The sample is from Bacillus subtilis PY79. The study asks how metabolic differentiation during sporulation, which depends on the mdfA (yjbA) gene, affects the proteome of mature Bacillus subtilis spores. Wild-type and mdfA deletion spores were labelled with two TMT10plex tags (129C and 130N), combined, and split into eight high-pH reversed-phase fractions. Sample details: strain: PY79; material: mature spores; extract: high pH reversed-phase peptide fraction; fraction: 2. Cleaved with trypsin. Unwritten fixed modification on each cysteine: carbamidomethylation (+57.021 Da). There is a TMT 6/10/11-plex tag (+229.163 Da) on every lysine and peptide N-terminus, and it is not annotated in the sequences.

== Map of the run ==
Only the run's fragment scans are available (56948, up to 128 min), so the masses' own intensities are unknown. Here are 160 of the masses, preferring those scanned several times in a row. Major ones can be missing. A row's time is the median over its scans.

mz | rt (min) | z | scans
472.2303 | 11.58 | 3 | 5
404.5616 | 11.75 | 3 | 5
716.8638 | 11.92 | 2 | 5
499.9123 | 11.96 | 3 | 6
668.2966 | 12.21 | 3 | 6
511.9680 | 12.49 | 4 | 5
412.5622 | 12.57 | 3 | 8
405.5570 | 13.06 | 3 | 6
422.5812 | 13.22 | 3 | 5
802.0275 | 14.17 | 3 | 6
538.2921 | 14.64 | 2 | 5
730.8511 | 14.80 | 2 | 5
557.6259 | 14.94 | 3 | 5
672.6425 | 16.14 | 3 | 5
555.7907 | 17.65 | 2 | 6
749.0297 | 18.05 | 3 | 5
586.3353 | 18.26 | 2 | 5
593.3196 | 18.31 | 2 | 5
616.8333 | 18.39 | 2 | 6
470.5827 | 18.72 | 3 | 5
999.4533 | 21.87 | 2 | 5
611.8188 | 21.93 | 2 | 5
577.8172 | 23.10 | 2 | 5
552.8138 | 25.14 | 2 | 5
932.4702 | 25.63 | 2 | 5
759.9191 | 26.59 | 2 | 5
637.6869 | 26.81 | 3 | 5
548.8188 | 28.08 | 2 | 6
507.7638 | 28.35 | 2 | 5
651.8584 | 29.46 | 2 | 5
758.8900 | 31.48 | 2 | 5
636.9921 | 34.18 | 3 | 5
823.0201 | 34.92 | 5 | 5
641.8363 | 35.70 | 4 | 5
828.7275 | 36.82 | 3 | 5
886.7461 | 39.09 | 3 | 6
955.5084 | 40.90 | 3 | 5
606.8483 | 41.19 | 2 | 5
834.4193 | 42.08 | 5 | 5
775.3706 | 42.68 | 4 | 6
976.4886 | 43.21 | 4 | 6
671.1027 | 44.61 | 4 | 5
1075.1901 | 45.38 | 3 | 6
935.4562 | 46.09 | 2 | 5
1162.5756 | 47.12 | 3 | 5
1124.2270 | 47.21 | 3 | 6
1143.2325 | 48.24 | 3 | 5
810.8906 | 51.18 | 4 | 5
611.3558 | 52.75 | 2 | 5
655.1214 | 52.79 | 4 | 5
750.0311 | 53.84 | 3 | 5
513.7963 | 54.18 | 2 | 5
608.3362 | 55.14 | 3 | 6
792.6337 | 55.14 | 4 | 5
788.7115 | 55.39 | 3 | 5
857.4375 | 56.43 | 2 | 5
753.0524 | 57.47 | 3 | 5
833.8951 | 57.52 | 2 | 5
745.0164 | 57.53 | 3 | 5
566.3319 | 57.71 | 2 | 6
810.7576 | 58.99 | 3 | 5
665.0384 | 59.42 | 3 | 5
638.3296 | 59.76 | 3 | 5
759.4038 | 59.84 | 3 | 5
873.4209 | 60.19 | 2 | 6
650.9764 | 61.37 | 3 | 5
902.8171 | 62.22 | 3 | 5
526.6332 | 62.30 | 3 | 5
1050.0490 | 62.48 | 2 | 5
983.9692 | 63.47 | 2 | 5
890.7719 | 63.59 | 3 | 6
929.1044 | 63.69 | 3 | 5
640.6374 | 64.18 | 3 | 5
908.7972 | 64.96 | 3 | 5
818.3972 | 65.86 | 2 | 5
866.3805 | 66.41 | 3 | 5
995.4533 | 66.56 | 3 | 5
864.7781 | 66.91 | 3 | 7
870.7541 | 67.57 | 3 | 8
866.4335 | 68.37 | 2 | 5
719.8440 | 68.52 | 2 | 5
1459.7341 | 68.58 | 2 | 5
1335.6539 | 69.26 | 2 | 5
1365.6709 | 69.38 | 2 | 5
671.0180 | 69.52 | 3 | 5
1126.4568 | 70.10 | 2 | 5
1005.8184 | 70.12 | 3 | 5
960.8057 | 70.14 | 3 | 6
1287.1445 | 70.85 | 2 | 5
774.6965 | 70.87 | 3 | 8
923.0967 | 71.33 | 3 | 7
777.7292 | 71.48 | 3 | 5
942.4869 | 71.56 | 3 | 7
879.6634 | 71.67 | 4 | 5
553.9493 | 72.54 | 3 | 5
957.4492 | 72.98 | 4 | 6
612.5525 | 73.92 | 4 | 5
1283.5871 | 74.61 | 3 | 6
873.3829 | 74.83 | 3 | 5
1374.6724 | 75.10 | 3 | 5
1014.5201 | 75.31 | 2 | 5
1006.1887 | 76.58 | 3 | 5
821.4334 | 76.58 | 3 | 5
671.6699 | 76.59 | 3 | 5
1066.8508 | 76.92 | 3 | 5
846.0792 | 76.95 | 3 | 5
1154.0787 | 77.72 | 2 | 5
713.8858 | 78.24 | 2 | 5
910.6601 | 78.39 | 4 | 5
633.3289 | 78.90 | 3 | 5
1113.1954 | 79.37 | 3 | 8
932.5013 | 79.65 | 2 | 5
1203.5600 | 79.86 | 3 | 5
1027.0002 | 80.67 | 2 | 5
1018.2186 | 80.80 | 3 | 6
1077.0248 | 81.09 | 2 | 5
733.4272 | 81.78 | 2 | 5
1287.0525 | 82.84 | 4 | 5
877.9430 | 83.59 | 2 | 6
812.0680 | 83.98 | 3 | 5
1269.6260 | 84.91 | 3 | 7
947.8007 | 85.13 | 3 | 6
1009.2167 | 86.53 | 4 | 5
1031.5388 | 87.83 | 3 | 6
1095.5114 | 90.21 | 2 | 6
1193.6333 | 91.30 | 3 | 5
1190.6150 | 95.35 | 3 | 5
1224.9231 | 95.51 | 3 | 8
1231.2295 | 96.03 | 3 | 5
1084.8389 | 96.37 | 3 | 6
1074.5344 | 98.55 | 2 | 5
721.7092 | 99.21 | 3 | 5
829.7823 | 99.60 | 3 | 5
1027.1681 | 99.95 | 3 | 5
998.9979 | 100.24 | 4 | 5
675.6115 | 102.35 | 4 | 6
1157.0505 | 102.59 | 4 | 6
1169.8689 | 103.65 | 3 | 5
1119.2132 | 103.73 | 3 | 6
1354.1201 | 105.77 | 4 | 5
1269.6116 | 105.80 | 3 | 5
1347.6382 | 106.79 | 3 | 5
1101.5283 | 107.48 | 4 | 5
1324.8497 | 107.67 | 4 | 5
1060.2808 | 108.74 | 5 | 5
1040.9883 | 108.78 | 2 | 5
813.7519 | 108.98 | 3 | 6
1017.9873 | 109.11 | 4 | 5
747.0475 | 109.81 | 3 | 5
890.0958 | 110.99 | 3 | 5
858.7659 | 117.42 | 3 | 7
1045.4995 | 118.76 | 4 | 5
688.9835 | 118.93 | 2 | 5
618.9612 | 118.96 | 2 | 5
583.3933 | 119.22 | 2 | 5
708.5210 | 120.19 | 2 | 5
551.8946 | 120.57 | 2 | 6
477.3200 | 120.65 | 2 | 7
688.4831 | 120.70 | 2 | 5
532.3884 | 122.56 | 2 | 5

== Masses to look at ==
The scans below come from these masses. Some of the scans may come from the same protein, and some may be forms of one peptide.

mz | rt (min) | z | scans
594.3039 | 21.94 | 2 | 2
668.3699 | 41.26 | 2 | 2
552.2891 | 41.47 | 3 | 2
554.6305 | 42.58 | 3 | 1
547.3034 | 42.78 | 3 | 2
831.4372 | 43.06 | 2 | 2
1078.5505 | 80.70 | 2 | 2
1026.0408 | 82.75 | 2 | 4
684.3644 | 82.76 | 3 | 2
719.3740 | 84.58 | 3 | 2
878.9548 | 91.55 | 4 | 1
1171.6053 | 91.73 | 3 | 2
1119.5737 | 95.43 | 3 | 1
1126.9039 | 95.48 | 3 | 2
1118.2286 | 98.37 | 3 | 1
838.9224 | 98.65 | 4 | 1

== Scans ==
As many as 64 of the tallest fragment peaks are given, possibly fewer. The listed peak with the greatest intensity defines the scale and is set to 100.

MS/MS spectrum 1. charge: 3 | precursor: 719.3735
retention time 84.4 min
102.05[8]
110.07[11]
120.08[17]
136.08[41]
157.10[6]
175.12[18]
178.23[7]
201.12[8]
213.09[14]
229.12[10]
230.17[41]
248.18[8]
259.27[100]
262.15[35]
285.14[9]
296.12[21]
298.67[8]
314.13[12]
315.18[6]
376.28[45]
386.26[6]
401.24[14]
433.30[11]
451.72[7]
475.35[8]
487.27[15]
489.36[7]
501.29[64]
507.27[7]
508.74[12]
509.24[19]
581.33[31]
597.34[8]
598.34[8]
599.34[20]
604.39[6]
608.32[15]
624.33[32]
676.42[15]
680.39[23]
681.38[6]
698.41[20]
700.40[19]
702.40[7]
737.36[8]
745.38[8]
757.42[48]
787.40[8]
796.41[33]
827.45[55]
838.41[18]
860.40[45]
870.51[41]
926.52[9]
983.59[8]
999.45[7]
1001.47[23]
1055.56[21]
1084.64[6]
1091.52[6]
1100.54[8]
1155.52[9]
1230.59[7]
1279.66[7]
Top candidate: VGDPM[Oxidation]DPDTIIGPLIN[Deamidated]SR, near certain, 98%
Protein: Benzaldehyde dehydrogenase YfmT (yfmT, O06478)
Identified fragments: {"y1": 175.12, "cleaved tag": 230.17, "y2": 262.15, "internal-PDT-18": 296.12, "internal-PDT": 314.13, "b2": 386.26, "b3": 501.29, "b4": 598.34, "b5-64": 681.38, "y6": 700.40, "b5": 745.38, "y7": 757.42, "b6-64": 796.41, "b6": 860.40, "y8": 870.51, "y9": 983.59, "y10": 1084.64, "b9-18": 1155.52}
Apparently also in the isolation window: GNPTVEVEVYTETGAFGR (3+), giving b2 401.24, y5 507.27, b4 599.34, y6 608.32, b5 698.41, y7 737.36, b6 827.45, y8 838.41, b7 926.52, y9 1001.47, b8 1055.56, y10 1100.54

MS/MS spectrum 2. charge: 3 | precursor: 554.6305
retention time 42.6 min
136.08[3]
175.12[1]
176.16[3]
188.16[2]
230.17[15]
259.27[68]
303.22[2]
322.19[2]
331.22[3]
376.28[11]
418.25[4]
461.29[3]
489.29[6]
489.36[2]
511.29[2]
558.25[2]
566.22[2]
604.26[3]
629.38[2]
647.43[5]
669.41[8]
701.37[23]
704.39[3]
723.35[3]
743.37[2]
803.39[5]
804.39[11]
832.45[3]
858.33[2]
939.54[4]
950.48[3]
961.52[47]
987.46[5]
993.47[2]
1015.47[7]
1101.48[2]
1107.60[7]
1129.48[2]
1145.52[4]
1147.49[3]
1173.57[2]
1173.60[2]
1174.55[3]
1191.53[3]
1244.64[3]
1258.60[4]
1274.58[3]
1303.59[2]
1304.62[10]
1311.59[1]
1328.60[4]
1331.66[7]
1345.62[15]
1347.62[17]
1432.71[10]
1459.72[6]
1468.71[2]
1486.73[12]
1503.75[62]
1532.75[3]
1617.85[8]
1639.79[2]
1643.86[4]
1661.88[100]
Top candidate: TSAPDYEGTIK + a sodium ion in place of a proton (+21.982 Da) (site open), very likely, 90%
Protein: Uncharacterized protein YhfM (yhfM, O07611)
Identified fragments: {"imm(Y)": 136.08, "cleaved tag": 230.17, "a1": 303.22, "b1": 331.22, "y1": 376.28, "b2": 418.25, "a3": 461.29, "b3": 489.29, "y2": 489.36, "y4": 647.43, "b5": 701.37, "y6": 961.52, "a7": 987.46, "b7": 1015.47, "y8": 1173.60, "y9": 1244.64, "y10": 1331.66, "precursor": 1661.88}

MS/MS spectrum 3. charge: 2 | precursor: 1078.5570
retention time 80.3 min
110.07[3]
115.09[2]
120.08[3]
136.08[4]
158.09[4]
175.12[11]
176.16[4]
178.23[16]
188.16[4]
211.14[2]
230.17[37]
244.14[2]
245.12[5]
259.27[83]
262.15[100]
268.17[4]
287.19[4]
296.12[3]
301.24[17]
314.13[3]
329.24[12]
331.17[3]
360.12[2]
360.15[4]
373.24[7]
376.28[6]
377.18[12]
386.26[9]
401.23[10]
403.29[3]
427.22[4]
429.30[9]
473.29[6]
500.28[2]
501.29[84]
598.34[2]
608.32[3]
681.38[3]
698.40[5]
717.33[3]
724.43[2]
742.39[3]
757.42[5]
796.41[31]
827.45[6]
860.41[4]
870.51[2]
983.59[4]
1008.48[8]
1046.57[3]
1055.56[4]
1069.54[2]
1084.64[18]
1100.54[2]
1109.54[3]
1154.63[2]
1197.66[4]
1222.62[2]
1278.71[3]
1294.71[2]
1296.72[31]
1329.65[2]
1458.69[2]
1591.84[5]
Same neutral mass as scan 1, at another charge, but 4 min earlier. Shared peaks include that scan's b4, b6, y1, y2, y7, y8, y9 and y10.
Top candidate: VGDPM[Oxidation]DPDTIIGPLIN[Deamidated]SR, near certain, 99%
Protein: Benzaldehyde dehydrogenase YfmT (yfmT, O06478)
Identified fragments: {"y1-17": 158.09, "y1": 175.12, "internal-PL": 211.14, "cleaved tag": 230.17, "y2-18": 244.14, "y2-17": 245.12, "y2": 262.15, "internal-IGP": 268.17, "internal-PDT-18": 296.12, "a1": 301.24, "internal-PDT": 314.13, "b1": 329.24, "internal-DPM[Oxidation]": 360.12, "y3-17": 360.15, "y3": 377.18, "b2": 386.26, "internal-PDTI": 427.22, "a3": 473.29, "b3": 501.29, "b4": 598.34, "b5-64": 681.38, "y7": 757.42, "b6-64": 796.41, "b6": 860.41, "y8": 870.51, "y9": 983.59, "b8-64": 1008.48, "precursor-64(2+)": 1046.57, "y10": 1084.64, "b9-64": 1109.54, "b10-64": 1222.62, "y12-18": 1278.71, "y12": 1296.72, "y15-64": 1591.84}

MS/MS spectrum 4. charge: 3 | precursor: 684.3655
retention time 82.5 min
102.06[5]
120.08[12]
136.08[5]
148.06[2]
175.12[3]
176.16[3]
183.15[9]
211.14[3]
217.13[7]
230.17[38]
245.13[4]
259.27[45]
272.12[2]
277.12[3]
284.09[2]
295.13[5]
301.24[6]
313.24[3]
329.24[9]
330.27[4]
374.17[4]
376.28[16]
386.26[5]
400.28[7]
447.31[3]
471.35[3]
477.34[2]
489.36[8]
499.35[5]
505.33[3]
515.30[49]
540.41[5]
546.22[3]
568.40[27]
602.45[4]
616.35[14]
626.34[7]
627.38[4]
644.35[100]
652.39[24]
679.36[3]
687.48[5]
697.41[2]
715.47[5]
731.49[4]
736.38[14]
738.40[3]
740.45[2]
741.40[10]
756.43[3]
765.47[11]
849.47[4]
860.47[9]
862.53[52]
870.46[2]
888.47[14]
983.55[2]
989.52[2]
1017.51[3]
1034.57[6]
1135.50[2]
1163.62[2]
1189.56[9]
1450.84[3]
Top candidate: VADEPFEGDPLKFE, near certain, 99%
Protein: Ferredoxin (fer, P50727)
Identified fragments: {"imm(E)": 102.06, "imm(F)": 120.08, "y1": 148.06, "internal-PL-28": 183.15, "internal-PL": 211.14, "internal-PF-28": 217.13, "cleaved tag": 230.17, "internal-PF": 245.13, "y2-18": 277.12, "y2": 295.13, "a1": 301.24, "b1": 329.24, "internal-EPF": 374.17, "b2": 400.28, "internal-LK": 471.35, "internal-KF-28": 477.34, "internal-KF": 505.33, "b3": 515.30, "internal-PFEGD": 546.22, "internal-PLK": 568.40, "a4": 616.35, "b4-18": 626.34, "b4": 644.35, "y3": 652.39, "internal-PLKF": 715.47, "b5": 741.40, "y4": 765.47, "a6": 860.47, "y5": 862.53, "b6-18": 870.46, "b6": 888.47, "a7": 989.52, "b7": 1017.51, "y7": 1034.57, "y8": 1163.62, "b9": 1189.56}

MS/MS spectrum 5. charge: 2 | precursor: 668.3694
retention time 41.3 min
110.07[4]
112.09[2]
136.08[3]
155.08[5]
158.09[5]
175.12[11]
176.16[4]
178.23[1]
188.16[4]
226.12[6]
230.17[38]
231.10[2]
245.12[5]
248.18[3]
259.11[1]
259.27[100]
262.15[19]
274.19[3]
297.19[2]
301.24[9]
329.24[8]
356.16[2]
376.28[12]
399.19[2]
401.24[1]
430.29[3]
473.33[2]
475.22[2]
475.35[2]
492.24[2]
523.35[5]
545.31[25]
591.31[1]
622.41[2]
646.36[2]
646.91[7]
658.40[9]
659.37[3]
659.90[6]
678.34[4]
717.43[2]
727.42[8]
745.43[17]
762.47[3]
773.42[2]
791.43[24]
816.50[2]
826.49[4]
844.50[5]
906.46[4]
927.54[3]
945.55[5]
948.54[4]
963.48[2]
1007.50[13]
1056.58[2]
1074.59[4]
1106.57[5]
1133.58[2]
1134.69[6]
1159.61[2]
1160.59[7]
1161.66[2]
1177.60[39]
Top candidate: VTDISVTESR, near certain, 99%
Protein: Acylphosphatase (acyP, O35031)
Identified fragments: {"imm(R-17)": 112.09, "y1-17": 158.09, "y1": 175.12, "cleaved tag": 230.17, "y2-17": 245.12, "y2": 262.15, "a1": 301.24, "b1": 329.24, "internal-ISVT": 401.24, "b2": 430.29, "y4-17": 475.22, "y4": 492.24, "b3": 545.31, "y5": 591.31, "b4": 658.40, "precursor-18(2+)": 659.37, "y6": 678.34, "a5": 717.43, "b5-18": 727.42, "b5": 745.43, "y7-18": 773.42, "y7": 791.43, "a6": 816.50, "b6-18": 826.49, "b6": 844.50, "y8": 906.46, "b7-18": 927.54, "b7": 945.55, "y9": 1007.50, "b8-18": 1056.58, "b8": 1074.59}

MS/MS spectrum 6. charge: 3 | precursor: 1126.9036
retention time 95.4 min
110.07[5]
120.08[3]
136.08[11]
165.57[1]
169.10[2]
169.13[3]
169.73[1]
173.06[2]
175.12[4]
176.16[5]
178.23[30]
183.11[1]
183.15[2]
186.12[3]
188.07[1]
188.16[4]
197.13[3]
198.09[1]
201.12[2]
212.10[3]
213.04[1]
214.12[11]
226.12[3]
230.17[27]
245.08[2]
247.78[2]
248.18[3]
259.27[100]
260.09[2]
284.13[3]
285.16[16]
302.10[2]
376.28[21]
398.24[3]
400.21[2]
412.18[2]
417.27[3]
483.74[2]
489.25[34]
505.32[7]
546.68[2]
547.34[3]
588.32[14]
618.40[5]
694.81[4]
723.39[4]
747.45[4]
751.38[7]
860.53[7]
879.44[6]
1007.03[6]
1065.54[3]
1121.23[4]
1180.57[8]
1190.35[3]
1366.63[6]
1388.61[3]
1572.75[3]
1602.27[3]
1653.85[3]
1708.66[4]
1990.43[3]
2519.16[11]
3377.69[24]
Top candidate: SGDVYQSVDADLITLSSSGQEDIEIEK and a sodium ion in place of a proton (+21.982 Da), position not fixed by the fragments, very likely, 90%
Protein: Uncharacterized protein YhfM (yhfM, O07611)
Identified fragments: {"imm(Y)": 136.08, "cleaved tag": 230.17, "internal-DAD": 302.10, "y1": 376.28, "b3": 489.25, "y2": 505.32, "b4": 588.32, "y3": 618.40, "a5": 723.39, "y4": 747.45, "b5": 751.38, "y5": 860.53, "b6": 879.44, "y16(2+)": 1007.03, "b8": 1065.54, "precursor-17(3+)": 1121.23, "b9": 1180.57, "b11": 1366.63, "y12": 1572.75, "b22": 2519.16}

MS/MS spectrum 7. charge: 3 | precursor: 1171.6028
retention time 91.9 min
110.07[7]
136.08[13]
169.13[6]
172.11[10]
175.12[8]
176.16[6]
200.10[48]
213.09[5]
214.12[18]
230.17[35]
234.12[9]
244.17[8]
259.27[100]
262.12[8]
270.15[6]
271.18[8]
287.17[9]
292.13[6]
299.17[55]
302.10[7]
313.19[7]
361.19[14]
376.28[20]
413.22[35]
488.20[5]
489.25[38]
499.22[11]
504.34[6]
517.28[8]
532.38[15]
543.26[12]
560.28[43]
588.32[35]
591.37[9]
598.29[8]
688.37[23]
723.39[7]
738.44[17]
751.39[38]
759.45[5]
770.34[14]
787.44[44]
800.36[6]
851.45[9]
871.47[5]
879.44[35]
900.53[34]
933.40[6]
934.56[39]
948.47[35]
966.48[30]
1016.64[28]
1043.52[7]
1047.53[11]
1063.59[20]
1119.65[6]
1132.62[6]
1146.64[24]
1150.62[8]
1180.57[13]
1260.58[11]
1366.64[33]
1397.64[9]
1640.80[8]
Against scan 6, the neutral mass is about 134.10 Da heavier. Shared peaks include that scan's b3, b4, b5, b6, b9 and b11.
Top candidate: SGDVYQSVDADLITLSSSGQEDIEIEKR, very likely, 90%
Protein: Uncharacterized protein YhfM (yhfM, O07611)
Identified fragments: {"imm(Y)": 136.08, "y1": 175.12, "cleaved tag": 230.17, "internal-DAD": 302.10, "b3": 489.25, "y2": 532.38, "b4": 588.32, "y10(2+)": 723.39, "b5": 751.39, "a6": 851.45, "b6": 879.44, "b7-18": 948.47, "b7": 966.48, "y6": 1016.64, "b8-18": 1047.53, "b9": 1180.57, "b11": 1366.64}

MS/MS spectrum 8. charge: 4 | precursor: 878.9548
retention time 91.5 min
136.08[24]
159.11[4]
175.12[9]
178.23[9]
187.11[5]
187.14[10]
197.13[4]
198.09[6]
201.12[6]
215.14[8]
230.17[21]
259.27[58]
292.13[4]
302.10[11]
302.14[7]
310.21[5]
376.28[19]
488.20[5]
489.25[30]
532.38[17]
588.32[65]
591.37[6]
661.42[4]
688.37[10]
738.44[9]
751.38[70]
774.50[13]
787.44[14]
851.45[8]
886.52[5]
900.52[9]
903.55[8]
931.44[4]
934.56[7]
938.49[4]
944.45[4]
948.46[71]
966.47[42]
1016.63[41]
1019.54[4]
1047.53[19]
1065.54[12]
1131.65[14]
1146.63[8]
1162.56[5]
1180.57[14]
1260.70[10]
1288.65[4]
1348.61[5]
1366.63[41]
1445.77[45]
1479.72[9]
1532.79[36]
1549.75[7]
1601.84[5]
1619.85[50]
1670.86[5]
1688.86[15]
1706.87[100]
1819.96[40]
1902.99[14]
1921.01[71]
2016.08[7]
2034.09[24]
The same neutral mass as scan 7, at another charge and at about the same time. The peaks in common include that scan's b4, b5, b7, b9, b11, y1, y2 and y6.
Top candidate: SGDVYQSVDADLITLSSSGQEDIEIEKR, near certain, 99%
Protein: Uncharacterized protein YhfM (yhfM, O07611)
Identified fragments: {"imm(Y)": 136.08, "internal-SV-28": 159.11, "y1": 175.12, "internal-SV": 187.11, "internal-IT-28": 187.14, "internal-IT-18": 197.13, "internal-LS": 201.12, "internal-IT": 215.14, "cleaved tag": 230.17, "internal-YQ": 292.13, "internal-DAD": 302.10, "internal-SVD": 302.14, "b3": 489.25, "y2": 532.38, "b4": 588.32, "y3": 661.42, "b5": 751.38, "y4": 774.50, "y5-17": 886.52, "y5": 903.55, "b7-18": 948.46, "b7": 966.47, "y6": 1016.63, "b8-18": 1047.53, "b8": 1065.54, "y7": 1131.65, "b9-18": 1162.56, "b9": 1180.57, "y8": 1260.70, "b11-18": 1348.61, "b11": 1366.63, "y10": 1445.77, "b12": 1479.72, "y12-18": 1601.84, "y12": 1619.85, "y13-18": 1688.86, "y13": 1706.87, "y14": 1819.96, "y15-18": 1902.99, "y15": 1921.01, "y16-18": 2016.08, "y16": 2034.09}

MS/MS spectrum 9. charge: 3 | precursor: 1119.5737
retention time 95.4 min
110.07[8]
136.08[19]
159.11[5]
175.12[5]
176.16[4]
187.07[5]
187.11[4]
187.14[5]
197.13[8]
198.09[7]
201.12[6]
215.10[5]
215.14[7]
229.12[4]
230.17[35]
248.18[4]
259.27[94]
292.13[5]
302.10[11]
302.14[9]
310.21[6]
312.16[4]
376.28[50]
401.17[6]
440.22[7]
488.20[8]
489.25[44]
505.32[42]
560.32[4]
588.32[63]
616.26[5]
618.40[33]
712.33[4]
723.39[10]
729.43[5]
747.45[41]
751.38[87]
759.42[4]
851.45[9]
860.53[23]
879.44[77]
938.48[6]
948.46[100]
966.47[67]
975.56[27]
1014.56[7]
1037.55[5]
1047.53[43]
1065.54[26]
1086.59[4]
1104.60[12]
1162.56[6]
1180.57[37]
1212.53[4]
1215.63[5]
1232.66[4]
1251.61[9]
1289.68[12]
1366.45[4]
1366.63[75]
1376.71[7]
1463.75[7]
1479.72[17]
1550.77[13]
Against scan 6, the neutral mass is about 21.99 Da lighter. The peaks in common include that scan's b8, b9, b11, y1, y2, y3, y4 and y5. Shifted by that mass: scan 6's y12 to 1550.77.
Top candidate: SGDVYQSVDADLITLSSSGQEDIEIEK, near certain, 99%
Protein: Uncharacterized protein YhfM (yhfM, O07611)
Identified fragments: {"imm(Y)": 136.08, "internal-SV-28": 159.11, "internal-DA": 187.07, "internal-SV": 187.11, "internal-IT-28": 187.14, "internal-IT-18": 197.13, "internal-LS": 201.12, "internal-DV": 215.10, "internal-IT": 215.14, "internal-DL": 229.12, "cleaved tag": 230.17, "internal-YQ": 292.13, "internal-DAD": 302.10, "internal-SVD": 302.14, "y1": 376.28, "internal-VDAD": 401.17, "b3": 489.25, "y2": 505.32, "a4": 560.32, "b4": 588.32, "y3": 618.40, "a5": 723.39, "y4-18": 729.43, "y4": 747.45, "b5": 751.38, "a6": 851.45, "y5": 860.53, "b6": 879.44, "a7": 938.48, "b7-18": 948.46, "b7": 966.47, "y6": 975.56, "a8": 1037.55, "b8-18": 1047.53, "b8": 1065.54, "y7-18": 1086.59, "y7": 1104.60, "b9-18": 1162.56, "b9": 1180.57, "y8-17": 1215.63, "y8": 1232.66, "b10": 1251.61, "y9": 1289.68, "b11": 1366.63, "y10": 1376.71, "y11": 1463.75, "b12": 1479.72, "y12": 1550.77}

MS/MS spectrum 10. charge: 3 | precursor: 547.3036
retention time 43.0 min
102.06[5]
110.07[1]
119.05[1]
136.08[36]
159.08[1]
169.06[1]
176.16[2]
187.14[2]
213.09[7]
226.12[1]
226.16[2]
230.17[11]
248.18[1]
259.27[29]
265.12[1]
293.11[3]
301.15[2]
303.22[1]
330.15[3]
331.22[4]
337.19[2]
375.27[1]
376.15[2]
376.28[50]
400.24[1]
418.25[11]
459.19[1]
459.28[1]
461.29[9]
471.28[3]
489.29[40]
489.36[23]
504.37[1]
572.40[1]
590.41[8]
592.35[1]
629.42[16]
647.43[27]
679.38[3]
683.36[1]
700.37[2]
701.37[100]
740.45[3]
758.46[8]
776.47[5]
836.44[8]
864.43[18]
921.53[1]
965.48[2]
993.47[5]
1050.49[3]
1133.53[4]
Relative to scan 2, this peptide measures about 21.98 Da lighter. Shared peaks include scan 2's b1, b2, b3, b5, y1, y2 and y4. Moved by the same mass: that scan's b7 to 993.47.
Top candidate: TSAPDYEGTIK, near certain, 99%
Protein: Uncharacterized protein YhfM (yhfM, O07611)
Identified fragments: {"imm(E)": 102.06, "imm(Y)": 136.08, "internal-SA": 159.08, "internal-PD": 213.09, "cleaved tag": 230.17, "internal-YE-28": 265.12, "internal-YE": 293.11, "a1": 303.22, "b1": 331.22, "internal-PDY": 376.15, "y1": 376.28, "b2-18": 400.24, "b2": 418.25, "a3": 461.29, "b3-18": 471.28, "b3": 489.29, "y2": 489.36, "y3-18": 572.40, "y3": 590.41, "y4-18": 629.42, "y4": 647.43, "b5-18": 683.36, "b5": 701.37, "y5-18": 758.46, "y5": 776.47, "a6": 836.44, "b6": 864.43, "y6-18": 921.53, "a7": 965.48, "b7": 993.47, "b8": 1050.49, "b9-18": 1133.53}

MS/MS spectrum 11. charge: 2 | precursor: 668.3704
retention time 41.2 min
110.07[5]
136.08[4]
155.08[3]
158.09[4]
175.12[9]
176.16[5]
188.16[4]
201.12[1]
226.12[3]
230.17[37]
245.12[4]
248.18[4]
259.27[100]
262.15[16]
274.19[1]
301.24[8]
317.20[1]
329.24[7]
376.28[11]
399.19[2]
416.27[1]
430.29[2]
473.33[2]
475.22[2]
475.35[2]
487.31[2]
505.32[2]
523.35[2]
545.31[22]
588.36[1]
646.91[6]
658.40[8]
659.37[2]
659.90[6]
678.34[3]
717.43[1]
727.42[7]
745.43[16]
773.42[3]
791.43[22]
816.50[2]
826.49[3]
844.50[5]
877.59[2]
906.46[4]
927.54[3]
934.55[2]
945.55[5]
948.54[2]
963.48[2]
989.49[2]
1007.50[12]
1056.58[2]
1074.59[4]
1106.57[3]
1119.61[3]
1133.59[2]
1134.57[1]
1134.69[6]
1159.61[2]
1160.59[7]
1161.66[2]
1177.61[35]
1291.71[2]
Same precursor as scan 5 and at about the same time. Recurring here: that scan's b7, b8, y1, y2, y6, y7, y8 and y9.
Top candidate: VTDISVTESR, near certain, 99%
Protein: Acylphosphatase (acyP, O35031)
Identified fragments: {"y1-17": 158.09, "y1": 175.12, "cleaved tag": 230.17, "y2-17": 245.12, "y2": 262.15, "a1": 301.24, "b1": 329.24, "b2": 430.29, "y4-17": 475.22, "b3": 545.31, "b4": 658.40, "precursor-18(2+)": 659.37, "y6": 678.34, "a5": 717.43, "b5-18": 727.42, "b5": 745.43, "y7-18": 773.42, "y7": 791.43, "a6": 816.50, "b6-18": 826.49, "b6": 844.50, "y8": 906.46, "b7-18": 927.54, "b7": 945.55, "y9-18": 989.49, "y9": 1007.50, "b8-18": 1056.58, "b8": 1074.59}

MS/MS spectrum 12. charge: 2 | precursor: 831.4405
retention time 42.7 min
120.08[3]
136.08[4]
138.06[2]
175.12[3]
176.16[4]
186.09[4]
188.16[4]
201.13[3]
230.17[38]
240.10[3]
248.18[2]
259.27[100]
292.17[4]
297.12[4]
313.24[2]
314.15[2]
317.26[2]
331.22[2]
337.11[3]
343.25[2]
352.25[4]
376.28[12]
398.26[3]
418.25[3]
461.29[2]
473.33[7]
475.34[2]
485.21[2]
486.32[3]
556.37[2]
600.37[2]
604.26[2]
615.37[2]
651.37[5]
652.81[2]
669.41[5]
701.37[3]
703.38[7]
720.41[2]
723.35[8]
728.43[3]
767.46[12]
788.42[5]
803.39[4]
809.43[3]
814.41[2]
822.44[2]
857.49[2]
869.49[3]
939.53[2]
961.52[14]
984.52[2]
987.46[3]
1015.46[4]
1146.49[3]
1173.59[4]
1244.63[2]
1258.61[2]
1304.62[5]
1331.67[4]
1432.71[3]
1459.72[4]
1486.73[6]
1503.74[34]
Top candidate: TSAPDYEGTIK + a sodium ion in place of a proton (+21.982 Da) (site open), toss-up, 40%
Protein: Uncharacterized protein YhfM (yhfM, O07611), if the peptide is right
Identified fragments: {"imm(Y)": 136.08, "cleaved tag": 230.17, "b1": 331.22, "y1": 376.28, "b2": 418.25, "a3": 461.29, "b5": 701.37, "precursor-18(2+)": 822.44, "y6": 961.52, "a7": 987.46, "b7": 1015.46, "y8": 1173.59, "y9": 1244.63, "y10": 1331.67}

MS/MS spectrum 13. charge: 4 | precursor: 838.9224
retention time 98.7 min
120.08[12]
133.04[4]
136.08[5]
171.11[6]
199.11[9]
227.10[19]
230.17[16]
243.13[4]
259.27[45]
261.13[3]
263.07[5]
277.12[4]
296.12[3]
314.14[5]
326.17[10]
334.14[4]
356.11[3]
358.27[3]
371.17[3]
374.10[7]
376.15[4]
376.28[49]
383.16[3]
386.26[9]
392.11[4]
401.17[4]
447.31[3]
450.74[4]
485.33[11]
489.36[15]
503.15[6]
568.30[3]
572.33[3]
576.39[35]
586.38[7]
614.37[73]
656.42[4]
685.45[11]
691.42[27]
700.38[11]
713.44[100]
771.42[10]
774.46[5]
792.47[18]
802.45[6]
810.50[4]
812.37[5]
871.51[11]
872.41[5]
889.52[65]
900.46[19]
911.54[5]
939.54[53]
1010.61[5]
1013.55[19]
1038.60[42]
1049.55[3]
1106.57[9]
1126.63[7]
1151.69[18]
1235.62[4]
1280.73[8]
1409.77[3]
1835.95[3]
Top candidate: GVVEVPEVLEEDM[Oxidation]IDAFEGCPTDSIK, near certain, 99%
Protein: Ferredoxin (fer, P50727)
Identified fragments: {"imm(F)": 120.08, "imm(C(cam))": 133.04, "internal-PT-28": 171.11, "internal-PT": 199.11, "internal-PE": 227.10, "cleaved tag": 230.17, "internal-LE": 243.13, "internal-M[Oxidation]I": 261.13, "internal-DM[Oxidation]": 263.07, "internal-FE": 277.12, "internal-PTD-18": 296.12, "internal-PTD": 314.14, "internal-EVP": 326.17, "internal-DAF": 334.14, "a2": 358.27, "internal-EDM[Oxidation]-18": 374.10, "internal-DM[Oxidation]I": 376.15, "y1": 376.28, "b2": 386.26, "internal-EDM[Oxidation]": 392.11, "internal-PTDS": 401.17, "b3": 485.33, "y2": 489.36, "internal-PEVLE": 568.30, "y3": 576.39, "a4": 586.38, "b4": 614.37, "a5": 685.45, "y4": 691.42, "b5": 713.44, "y5-18": 774.46, "y5": 792.47, "b6": 810.50, "y6-18": 871.51, "y6": 889.52, "a7": 911.54, "b7": 939.54, "a8": 1010.61, "b8": 1038.60, "y7": 1049.55, "y8": 1106.57, "b9": 1151.69, "y9": 1235.62, "b10": 1280.73, "b11": 1409.77, "b15-64": 1835.95}

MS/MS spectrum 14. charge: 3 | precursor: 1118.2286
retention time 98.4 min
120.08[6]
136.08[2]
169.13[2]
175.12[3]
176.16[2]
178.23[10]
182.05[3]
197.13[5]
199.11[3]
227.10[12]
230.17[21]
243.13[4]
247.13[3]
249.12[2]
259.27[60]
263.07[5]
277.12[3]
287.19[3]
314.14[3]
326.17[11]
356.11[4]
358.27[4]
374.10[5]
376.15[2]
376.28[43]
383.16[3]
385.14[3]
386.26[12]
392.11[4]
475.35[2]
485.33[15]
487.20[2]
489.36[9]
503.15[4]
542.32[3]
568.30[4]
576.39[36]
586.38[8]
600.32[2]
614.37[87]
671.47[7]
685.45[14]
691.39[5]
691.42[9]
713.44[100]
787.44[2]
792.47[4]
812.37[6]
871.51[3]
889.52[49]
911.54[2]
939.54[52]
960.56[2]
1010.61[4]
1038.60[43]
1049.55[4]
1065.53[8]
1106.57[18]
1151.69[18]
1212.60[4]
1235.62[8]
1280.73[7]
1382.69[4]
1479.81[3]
The same neutral mass as scan 13, at another charge and at about the same time. Shared peaks include scan 13's y2, y3, y4, y5, y6, y7, y8 and y9.
Top candidate: GVVEVPEVLEEDM[Oxidation]IDAFEGCPTDSIK, near certain, 99%
Protein: Ferredoxin (fer, P50727)
Identified fragments: {"imm(F)": 120.08, "internal-VP-28": 169.13, "internal-VP": 197.13, "internal-PT": 199.11, "internal-PE": 227.10, "cleaved tag": 230.17, "internal-LE": 243.13, "internal-FE-28": 249.12, "internal-DM[Oxidation]": 263.07, "internal-FE": 277.12, "b1": 287.19, "internal-PTD": 314.14, "internal-EVP": 326.17, "a2": 358.27, "internal-EDM[Oxidation]-18": 374.10, "internal-DM[Oxidation]I": 376.15, "y1": 376.28, "b2": 386.26, "internal-EDM[Oxidation]": 392.11, "b3": 485.33, "internal-LEED": 487.20, "y2": 489.36, "internal-PEVLE": 568.30, "y3": 576.39, "a4": 586.38, "b4": 614.37, "a5": 685.45, "y4": 691.42, "b5": 713.44, "y5": 792.47, "y6-18": 871.51, "y6": 889.52, "a7": 911.54, "b7": 939.54, "a8": 1010.61, "b8": 1038.60, "y7": 1049.55, "y8": 1106.57, "b9": 1151.69, "y9": 1235.62, "b10": 1280.73, "y10": 1382.69}

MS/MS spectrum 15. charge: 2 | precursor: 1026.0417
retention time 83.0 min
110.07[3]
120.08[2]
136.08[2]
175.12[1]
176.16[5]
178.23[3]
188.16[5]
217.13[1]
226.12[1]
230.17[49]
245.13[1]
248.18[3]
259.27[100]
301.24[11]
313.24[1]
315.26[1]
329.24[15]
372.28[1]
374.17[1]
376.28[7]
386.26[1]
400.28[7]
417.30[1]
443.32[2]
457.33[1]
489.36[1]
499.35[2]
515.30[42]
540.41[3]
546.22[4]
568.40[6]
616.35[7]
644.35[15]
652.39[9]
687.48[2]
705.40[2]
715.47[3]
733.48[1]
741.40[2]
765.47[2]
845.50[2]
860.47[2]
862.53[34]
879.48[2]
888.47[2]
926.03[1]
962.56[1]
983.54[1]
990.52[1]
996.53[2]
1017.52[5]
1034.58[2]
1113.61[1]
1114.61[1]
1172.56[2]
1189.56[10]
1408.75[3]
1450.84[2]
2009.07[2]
Same neutral mass as scan 4, in a different charge state and at about the same time. The peaks in common include scan 4's b5, b6, b7, b9, y3, y4, y5 and y7.
Top candidate: VADEPFEGDPLKFE, near certain, 99%
Protein: Ferredoxin (fer, P50727)
Identified fragments: {"imm(F)": 120.08, "cleaved tag": 230.17, "a1": 301.24, "b1": 329.24, "a2": 372.28, "internal-EPF": 374.17, "b2": 400.28, "b3": 515.30, "internal-PFEGD": 546.22, "internal-PLK": 568.40, "a4": 616.35, "b4": 644.35, "y3": 652.39, "internal-PLKF": 715.47, "b5": 741.40, "y4": 765.47, "y5-17": 845.50, "a6": 860.47, "y5": 862.53, "b6": 888.47, "b7": 1017.52, "y7": 1034.58, "b9": 1189.56}

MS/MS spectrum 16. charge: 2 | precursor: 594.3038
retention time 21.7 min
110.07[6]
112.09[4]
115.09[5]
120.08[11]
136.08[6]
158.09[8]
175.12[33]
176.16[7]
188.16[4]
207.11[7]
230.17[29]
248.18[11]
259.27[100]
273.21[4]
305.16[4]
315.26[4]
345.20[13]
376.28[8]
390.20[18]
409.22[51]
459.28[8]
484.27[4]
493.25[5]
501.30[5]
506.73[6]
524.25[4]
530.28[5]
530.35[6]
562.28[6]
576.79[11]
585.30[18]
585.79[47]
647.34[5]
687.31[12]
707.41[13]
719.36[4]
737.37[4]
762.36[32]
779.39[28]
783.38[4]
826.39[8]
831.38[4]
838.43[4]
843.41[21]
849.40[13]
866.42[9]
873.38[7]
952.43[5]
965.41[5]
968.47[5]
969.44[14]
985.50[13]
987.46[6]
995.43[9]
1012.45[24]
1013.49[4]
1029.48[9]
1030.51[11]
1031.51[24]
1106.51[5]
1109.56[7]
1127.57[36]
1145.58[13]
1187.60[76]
Top candidate: DRYDSFR, near certain, 99%
Protein: Uncharacterized protein YhfM (yhfM, O07611)
Identified fragments: {"imm(R-17)": 112.09, "imm(F)": 120.08, "imm(Y)": 136.08, "y1-17": 158.09, "y1": 175.12, "cleaved tag": 230.17, "y2-17": 305.16, "b1": 345.20, "b4(2+)": 390.20, "y3": 409.22, "b2-17": 484.27, "b2": 501.30, "y4": 524.25, "precursor-18(2+)": 585.30, "precursor-17(2+)": 585.79, "b3-17": 647.34, "y5": 687.31, "b4-17": 762.36, "b4": 779.39, "y6-17": 826.39, "a5": 838.43, "y6": 843.41, "b5-17": 849.40, "b5": 866.42, "a6": 985.50, "b6": 1013.49, "precursor": 1187.60}

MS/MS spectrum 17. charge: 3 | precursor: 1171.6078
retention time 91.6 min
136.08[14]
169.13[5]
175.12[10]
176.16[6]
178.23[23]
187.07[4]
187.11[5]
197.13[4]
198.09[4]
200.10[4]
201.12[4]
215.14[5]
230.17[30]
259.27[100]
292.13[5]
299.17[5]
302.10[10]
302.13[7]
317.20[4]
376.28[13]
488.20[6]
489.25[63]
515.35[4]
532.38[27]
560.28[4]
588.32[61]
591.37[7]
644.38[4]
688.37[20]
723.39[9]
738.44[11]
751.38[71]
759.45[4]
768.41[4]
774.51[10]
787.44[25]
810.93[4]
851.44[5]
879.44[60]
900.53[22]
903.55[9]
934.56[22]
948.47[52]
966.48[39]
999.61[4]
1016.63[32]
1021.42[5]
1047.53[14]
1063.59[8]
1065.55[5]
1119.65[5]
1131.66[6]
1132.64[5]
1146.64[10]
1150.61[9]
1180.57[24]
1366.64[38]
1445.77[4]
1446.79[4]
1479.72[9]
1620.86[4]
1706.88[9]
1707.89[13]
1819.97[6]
Same neutral mass as scan 8, at another charge and at about the same time. Shared peaks include that scan's y1, y2, y4, y5, y6, y7, y13 and y14.
Top candidate: SGDVYQSVDADLITLSSSGQEDIEIEKR, near certain, 99%
Protein: Uncharacterized protein YhfM (yhfM, O07611)
Identified fragments: {"imm(Y)": 136.08, "y1": 175.12, "internal-DA": 187.07, "internal-SV": 187.11, "internal-IT-18": 197.13, "internal-LS": 201.12, "internal-IT": 215.14, "cleaved tag": 230.17, "internal-YQ": 292.13, "internal-DAD": 302.10, "internal-SVD": 302.13, "b1": 317.20, "b3": 489.25, "y2-17": 515.35, "y2": 532.38, "b4": 588.32, "y10(2+)": 723.39, "b5": 751.38, "y4": 774.51, "a6": 851.44, "b6": 879.44, "y5": 903.55, "b7-18": 948.47, "b7": 966.48, "y6-17": 999.61, "y6": 1016.63, "b8-18": 1047.53, "b8": 1065.55, "y7": 1131.66, "b9": 1180.57, "b11": 1366.64, "b12": 1479.72, "y13": 1706.88, "y13 iso1": 1707.89, "y14": 1819.97}

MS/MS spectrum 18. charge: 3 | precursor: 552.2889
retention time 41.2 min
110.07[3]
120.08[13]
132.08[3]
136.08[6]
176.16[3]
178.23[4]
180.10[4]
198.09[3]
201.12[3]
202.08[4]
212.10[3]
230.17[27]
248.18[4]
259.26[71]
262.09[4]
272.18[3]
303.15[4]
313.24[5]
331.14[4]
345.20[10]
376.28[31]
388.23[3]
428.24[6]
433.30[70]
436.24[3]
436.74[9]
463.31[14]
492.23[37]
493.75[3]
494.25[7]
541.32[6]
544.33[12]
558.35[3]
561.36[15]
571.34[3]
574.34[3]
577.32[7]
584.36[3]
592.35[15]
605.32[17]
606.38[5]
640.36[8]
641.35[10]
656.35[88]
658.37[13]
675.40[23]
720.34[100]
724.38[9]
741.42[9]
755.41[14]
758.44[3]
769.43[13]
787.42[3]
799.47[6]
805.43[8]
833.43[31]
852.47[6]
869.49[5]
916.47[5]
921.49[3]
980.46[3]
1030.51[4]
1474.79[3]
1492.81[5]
Top candidate: DM[Oxidation]LDIM[Oxidation]NQGK, near certain, 99%
Protein: Uncharacterized protein YhfM (yhfM, O07611)
Identified fragments: {"cleaved tag": 230.17, "internal-M[Oxidation]N": 262.09, "b1": 345.20, "y1": 376.28, "b2-64": 428.24, "y2": 433.30, "b2": 492.23, "b3-64": 541.32, "y3-17": 544.33, "y3": 561.36, "a3": 577.32, "b3": 605.32, "b4-64": 656.35, "y4-17": 658.37, "y4": 675.40, "b4": 720.34, "y5-64": 758.44, "b5-64": 769.43, "a5": 805.43, "b5": 833.43, "b6-64": 916.47, "b6": 980.46, "b7-64": 1030.51}

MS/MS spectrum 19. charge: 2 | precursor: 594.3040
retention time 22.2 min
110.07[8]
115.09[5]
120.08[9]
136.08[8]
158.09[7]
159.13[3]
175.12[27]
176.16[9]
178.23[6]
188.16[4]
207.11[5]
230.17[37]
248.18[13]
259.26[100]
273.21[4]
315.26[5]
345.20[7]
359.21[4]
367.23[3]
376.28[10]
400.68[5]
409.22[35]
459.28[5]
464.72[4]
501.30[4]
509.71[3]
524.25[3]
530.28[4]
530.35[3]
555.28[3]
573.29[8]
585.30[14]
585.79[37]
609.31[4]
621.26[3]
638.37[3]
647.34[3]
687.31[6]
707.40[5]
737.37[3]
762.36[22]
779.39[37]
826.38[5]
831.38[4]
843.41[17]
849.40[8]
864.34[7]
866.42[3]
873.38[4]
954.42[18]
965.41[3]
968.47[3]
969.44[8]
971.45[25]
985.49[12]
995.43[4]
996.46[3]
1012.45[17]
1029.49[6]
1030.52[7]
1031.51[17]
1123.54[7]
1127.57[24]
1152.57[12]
Same precursor as scan 16. Shared peaks include that scan's b2, b4, b5, y1, y3, y4, y5 and y6.
Top candidate: DRYDSFR, near certain, 99%
Protein: Uncharacterized protein YhfM (yhfM, O07611)
Identified fragments: {"imm(F)": 120.08, "imm(Y)": 136.08, "y1-17": 158.09, "y1": 175.12, "cleaved tag": 230.17, "b1": 345.20, "y3": 409.22, "b2": 501.30, "y4": 524.25, "precursor-18(2+)": 585.30, "precursor-17(2+)": 585.79, "b3-17": 647.34, "y5": 687.31, "b4-17": 762.36, "b4": 779.39, "y6-17": 826.38, "y6": 843.41, "b5-17": 849.40, "b5": 866.42, "b6-17": 996.46}

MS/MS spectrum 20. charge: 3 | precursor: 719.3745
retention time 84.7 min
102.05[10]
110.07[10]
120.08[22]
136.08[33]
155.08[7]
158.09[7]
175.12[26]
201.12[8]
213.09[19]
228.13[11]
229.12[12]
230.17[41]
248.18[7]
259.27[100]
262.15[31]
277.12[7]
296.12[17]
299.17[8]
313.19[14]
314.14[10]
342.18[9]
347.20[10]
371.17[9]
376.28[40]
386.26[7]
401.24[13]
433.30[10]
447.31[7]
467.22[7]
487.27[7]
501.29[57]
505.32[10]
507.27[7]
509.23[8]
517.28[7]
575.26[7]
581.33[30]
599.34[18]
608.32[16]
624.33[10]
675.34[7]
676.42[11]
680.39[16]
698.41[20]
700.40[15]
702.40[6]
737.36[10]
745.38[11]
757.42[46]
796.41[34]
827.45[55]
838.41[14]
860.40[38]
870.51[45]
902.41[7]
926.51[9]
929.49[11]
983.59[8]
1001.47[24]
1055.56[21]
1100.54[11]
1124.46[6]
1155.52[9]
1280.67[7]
Same neutral mass as scan 3, at another charge, but 4 min later. Recurring here: scan 3's b2, b3, b6, y1, y2, y7, y8 and y9.
Top candidate: VGDPM[Oxidation]DPDTIIGPLIN[Deamidated]SR, very likely, 90%
Protein: Benzaldehyde dehydrogenase YfmT (yfmT, O06478)
Identified fragments: {"y1-17": 158.09, "y1": 175.12, "cleaved tag": 230.17, "y2": 262.15, "internal-PDT-18": 296.12, "internal-PDT": 314.14, "b2": 386.26, "b3": 501.29, "y6": 700.40, "b5": 745.38, "y7": 757.42, "b6-64": 796.41, "b6": 860.40, "y8": 870.51, "y9": 983.59, "b9-18": 1155.52}
Apparently also in the isolation window: GNPTVEVEVYTETGAFGR (3+), giving b2 401.24, y5 507.27, b4 599.34, y6 608.32, b5 698.41, y7 737.36, b6 827.45, y8 838.41, b7 926.51, y9 1001.47, b8 1055.56, y10 1100.54

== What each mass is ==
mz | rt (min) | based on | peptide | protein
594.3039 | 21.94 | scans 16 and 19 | DRYDSFR | yhfM
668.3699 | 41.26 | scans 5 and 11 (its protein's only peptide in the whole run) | VTDISVTESR | acyP (rests on one peptide)
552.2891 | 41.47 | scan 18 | DM[Oxidation]LDIM[Oxidation]NQGK | yhfM
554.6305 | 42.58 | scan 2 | TSAPDYEGTIK with a sodium ion in place of a proton (+21.982 Da) (unlocalised) | yhfM
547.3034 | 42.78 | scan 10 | TSAPDYEGTIK | yhfM
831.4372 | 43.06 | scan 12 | TSAPDYEGTIK and a sodium ion in place of a proton (+21.982 Da), position not fixed by the fragments (only a guess) | yhfM, if the peptide is right
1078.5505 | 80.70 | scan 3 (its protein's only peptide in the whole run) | VGDPM[Oxidation]DPDTIIGPLIN[Deamidated]SR | yfmT (rests on one peptide)
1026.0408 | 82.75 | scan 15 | VADEPFEGDPLKFE | fer
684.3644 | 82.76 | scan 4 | VADEPFEGDPLKFE | fer
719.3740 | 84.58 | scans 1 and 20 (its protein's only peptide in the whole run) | VGDPM[Oxidation]DPDTIIGPLIN[Deamidated]SR | yfmT (rests on one peptide)
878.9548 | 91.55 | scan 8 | SGDVYQSVDADLITLSSSGQEDIEIEKR | yhfM
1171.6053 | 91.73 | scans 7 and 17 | SGDVYQSVDADLITLSSSGQEDIEIEKR | yhfM
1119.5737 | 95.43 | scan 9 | SGDVYQSVDADLITLSSSGQEDIEIEK | yhfM
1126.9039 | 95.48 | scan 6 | SGDVYQSVDADLITLSSSGQEDIEIEK + a sodium ion in place of a proton (+21.982 Da) (site open) | yhfM
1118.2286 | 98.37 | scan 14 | GVVEVPEVLEEDM[Oxidation]IDAFEGCPTDSIK | fer
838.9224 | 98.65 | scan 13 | GVVEVPEVLEEDM[Oxidation]IDAFEGCPTDSIK | fer

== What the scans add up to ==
- Scans 2, 6, 7, 8, 9, 10, 16, 17, 18 and 19: 5 peptides of Uncharacterized protein YhfM (yhfM, O07611). These scans cover residues 25-52, 57-66, 73-83 and 87-93 of its 131 residues. Scan 12 may belong here too.
- Scans 4, 13, 14 and 15: 2 peptides of Ferredoxin (fer, P50727). These scans cover residues 43-82 of its 82 residues.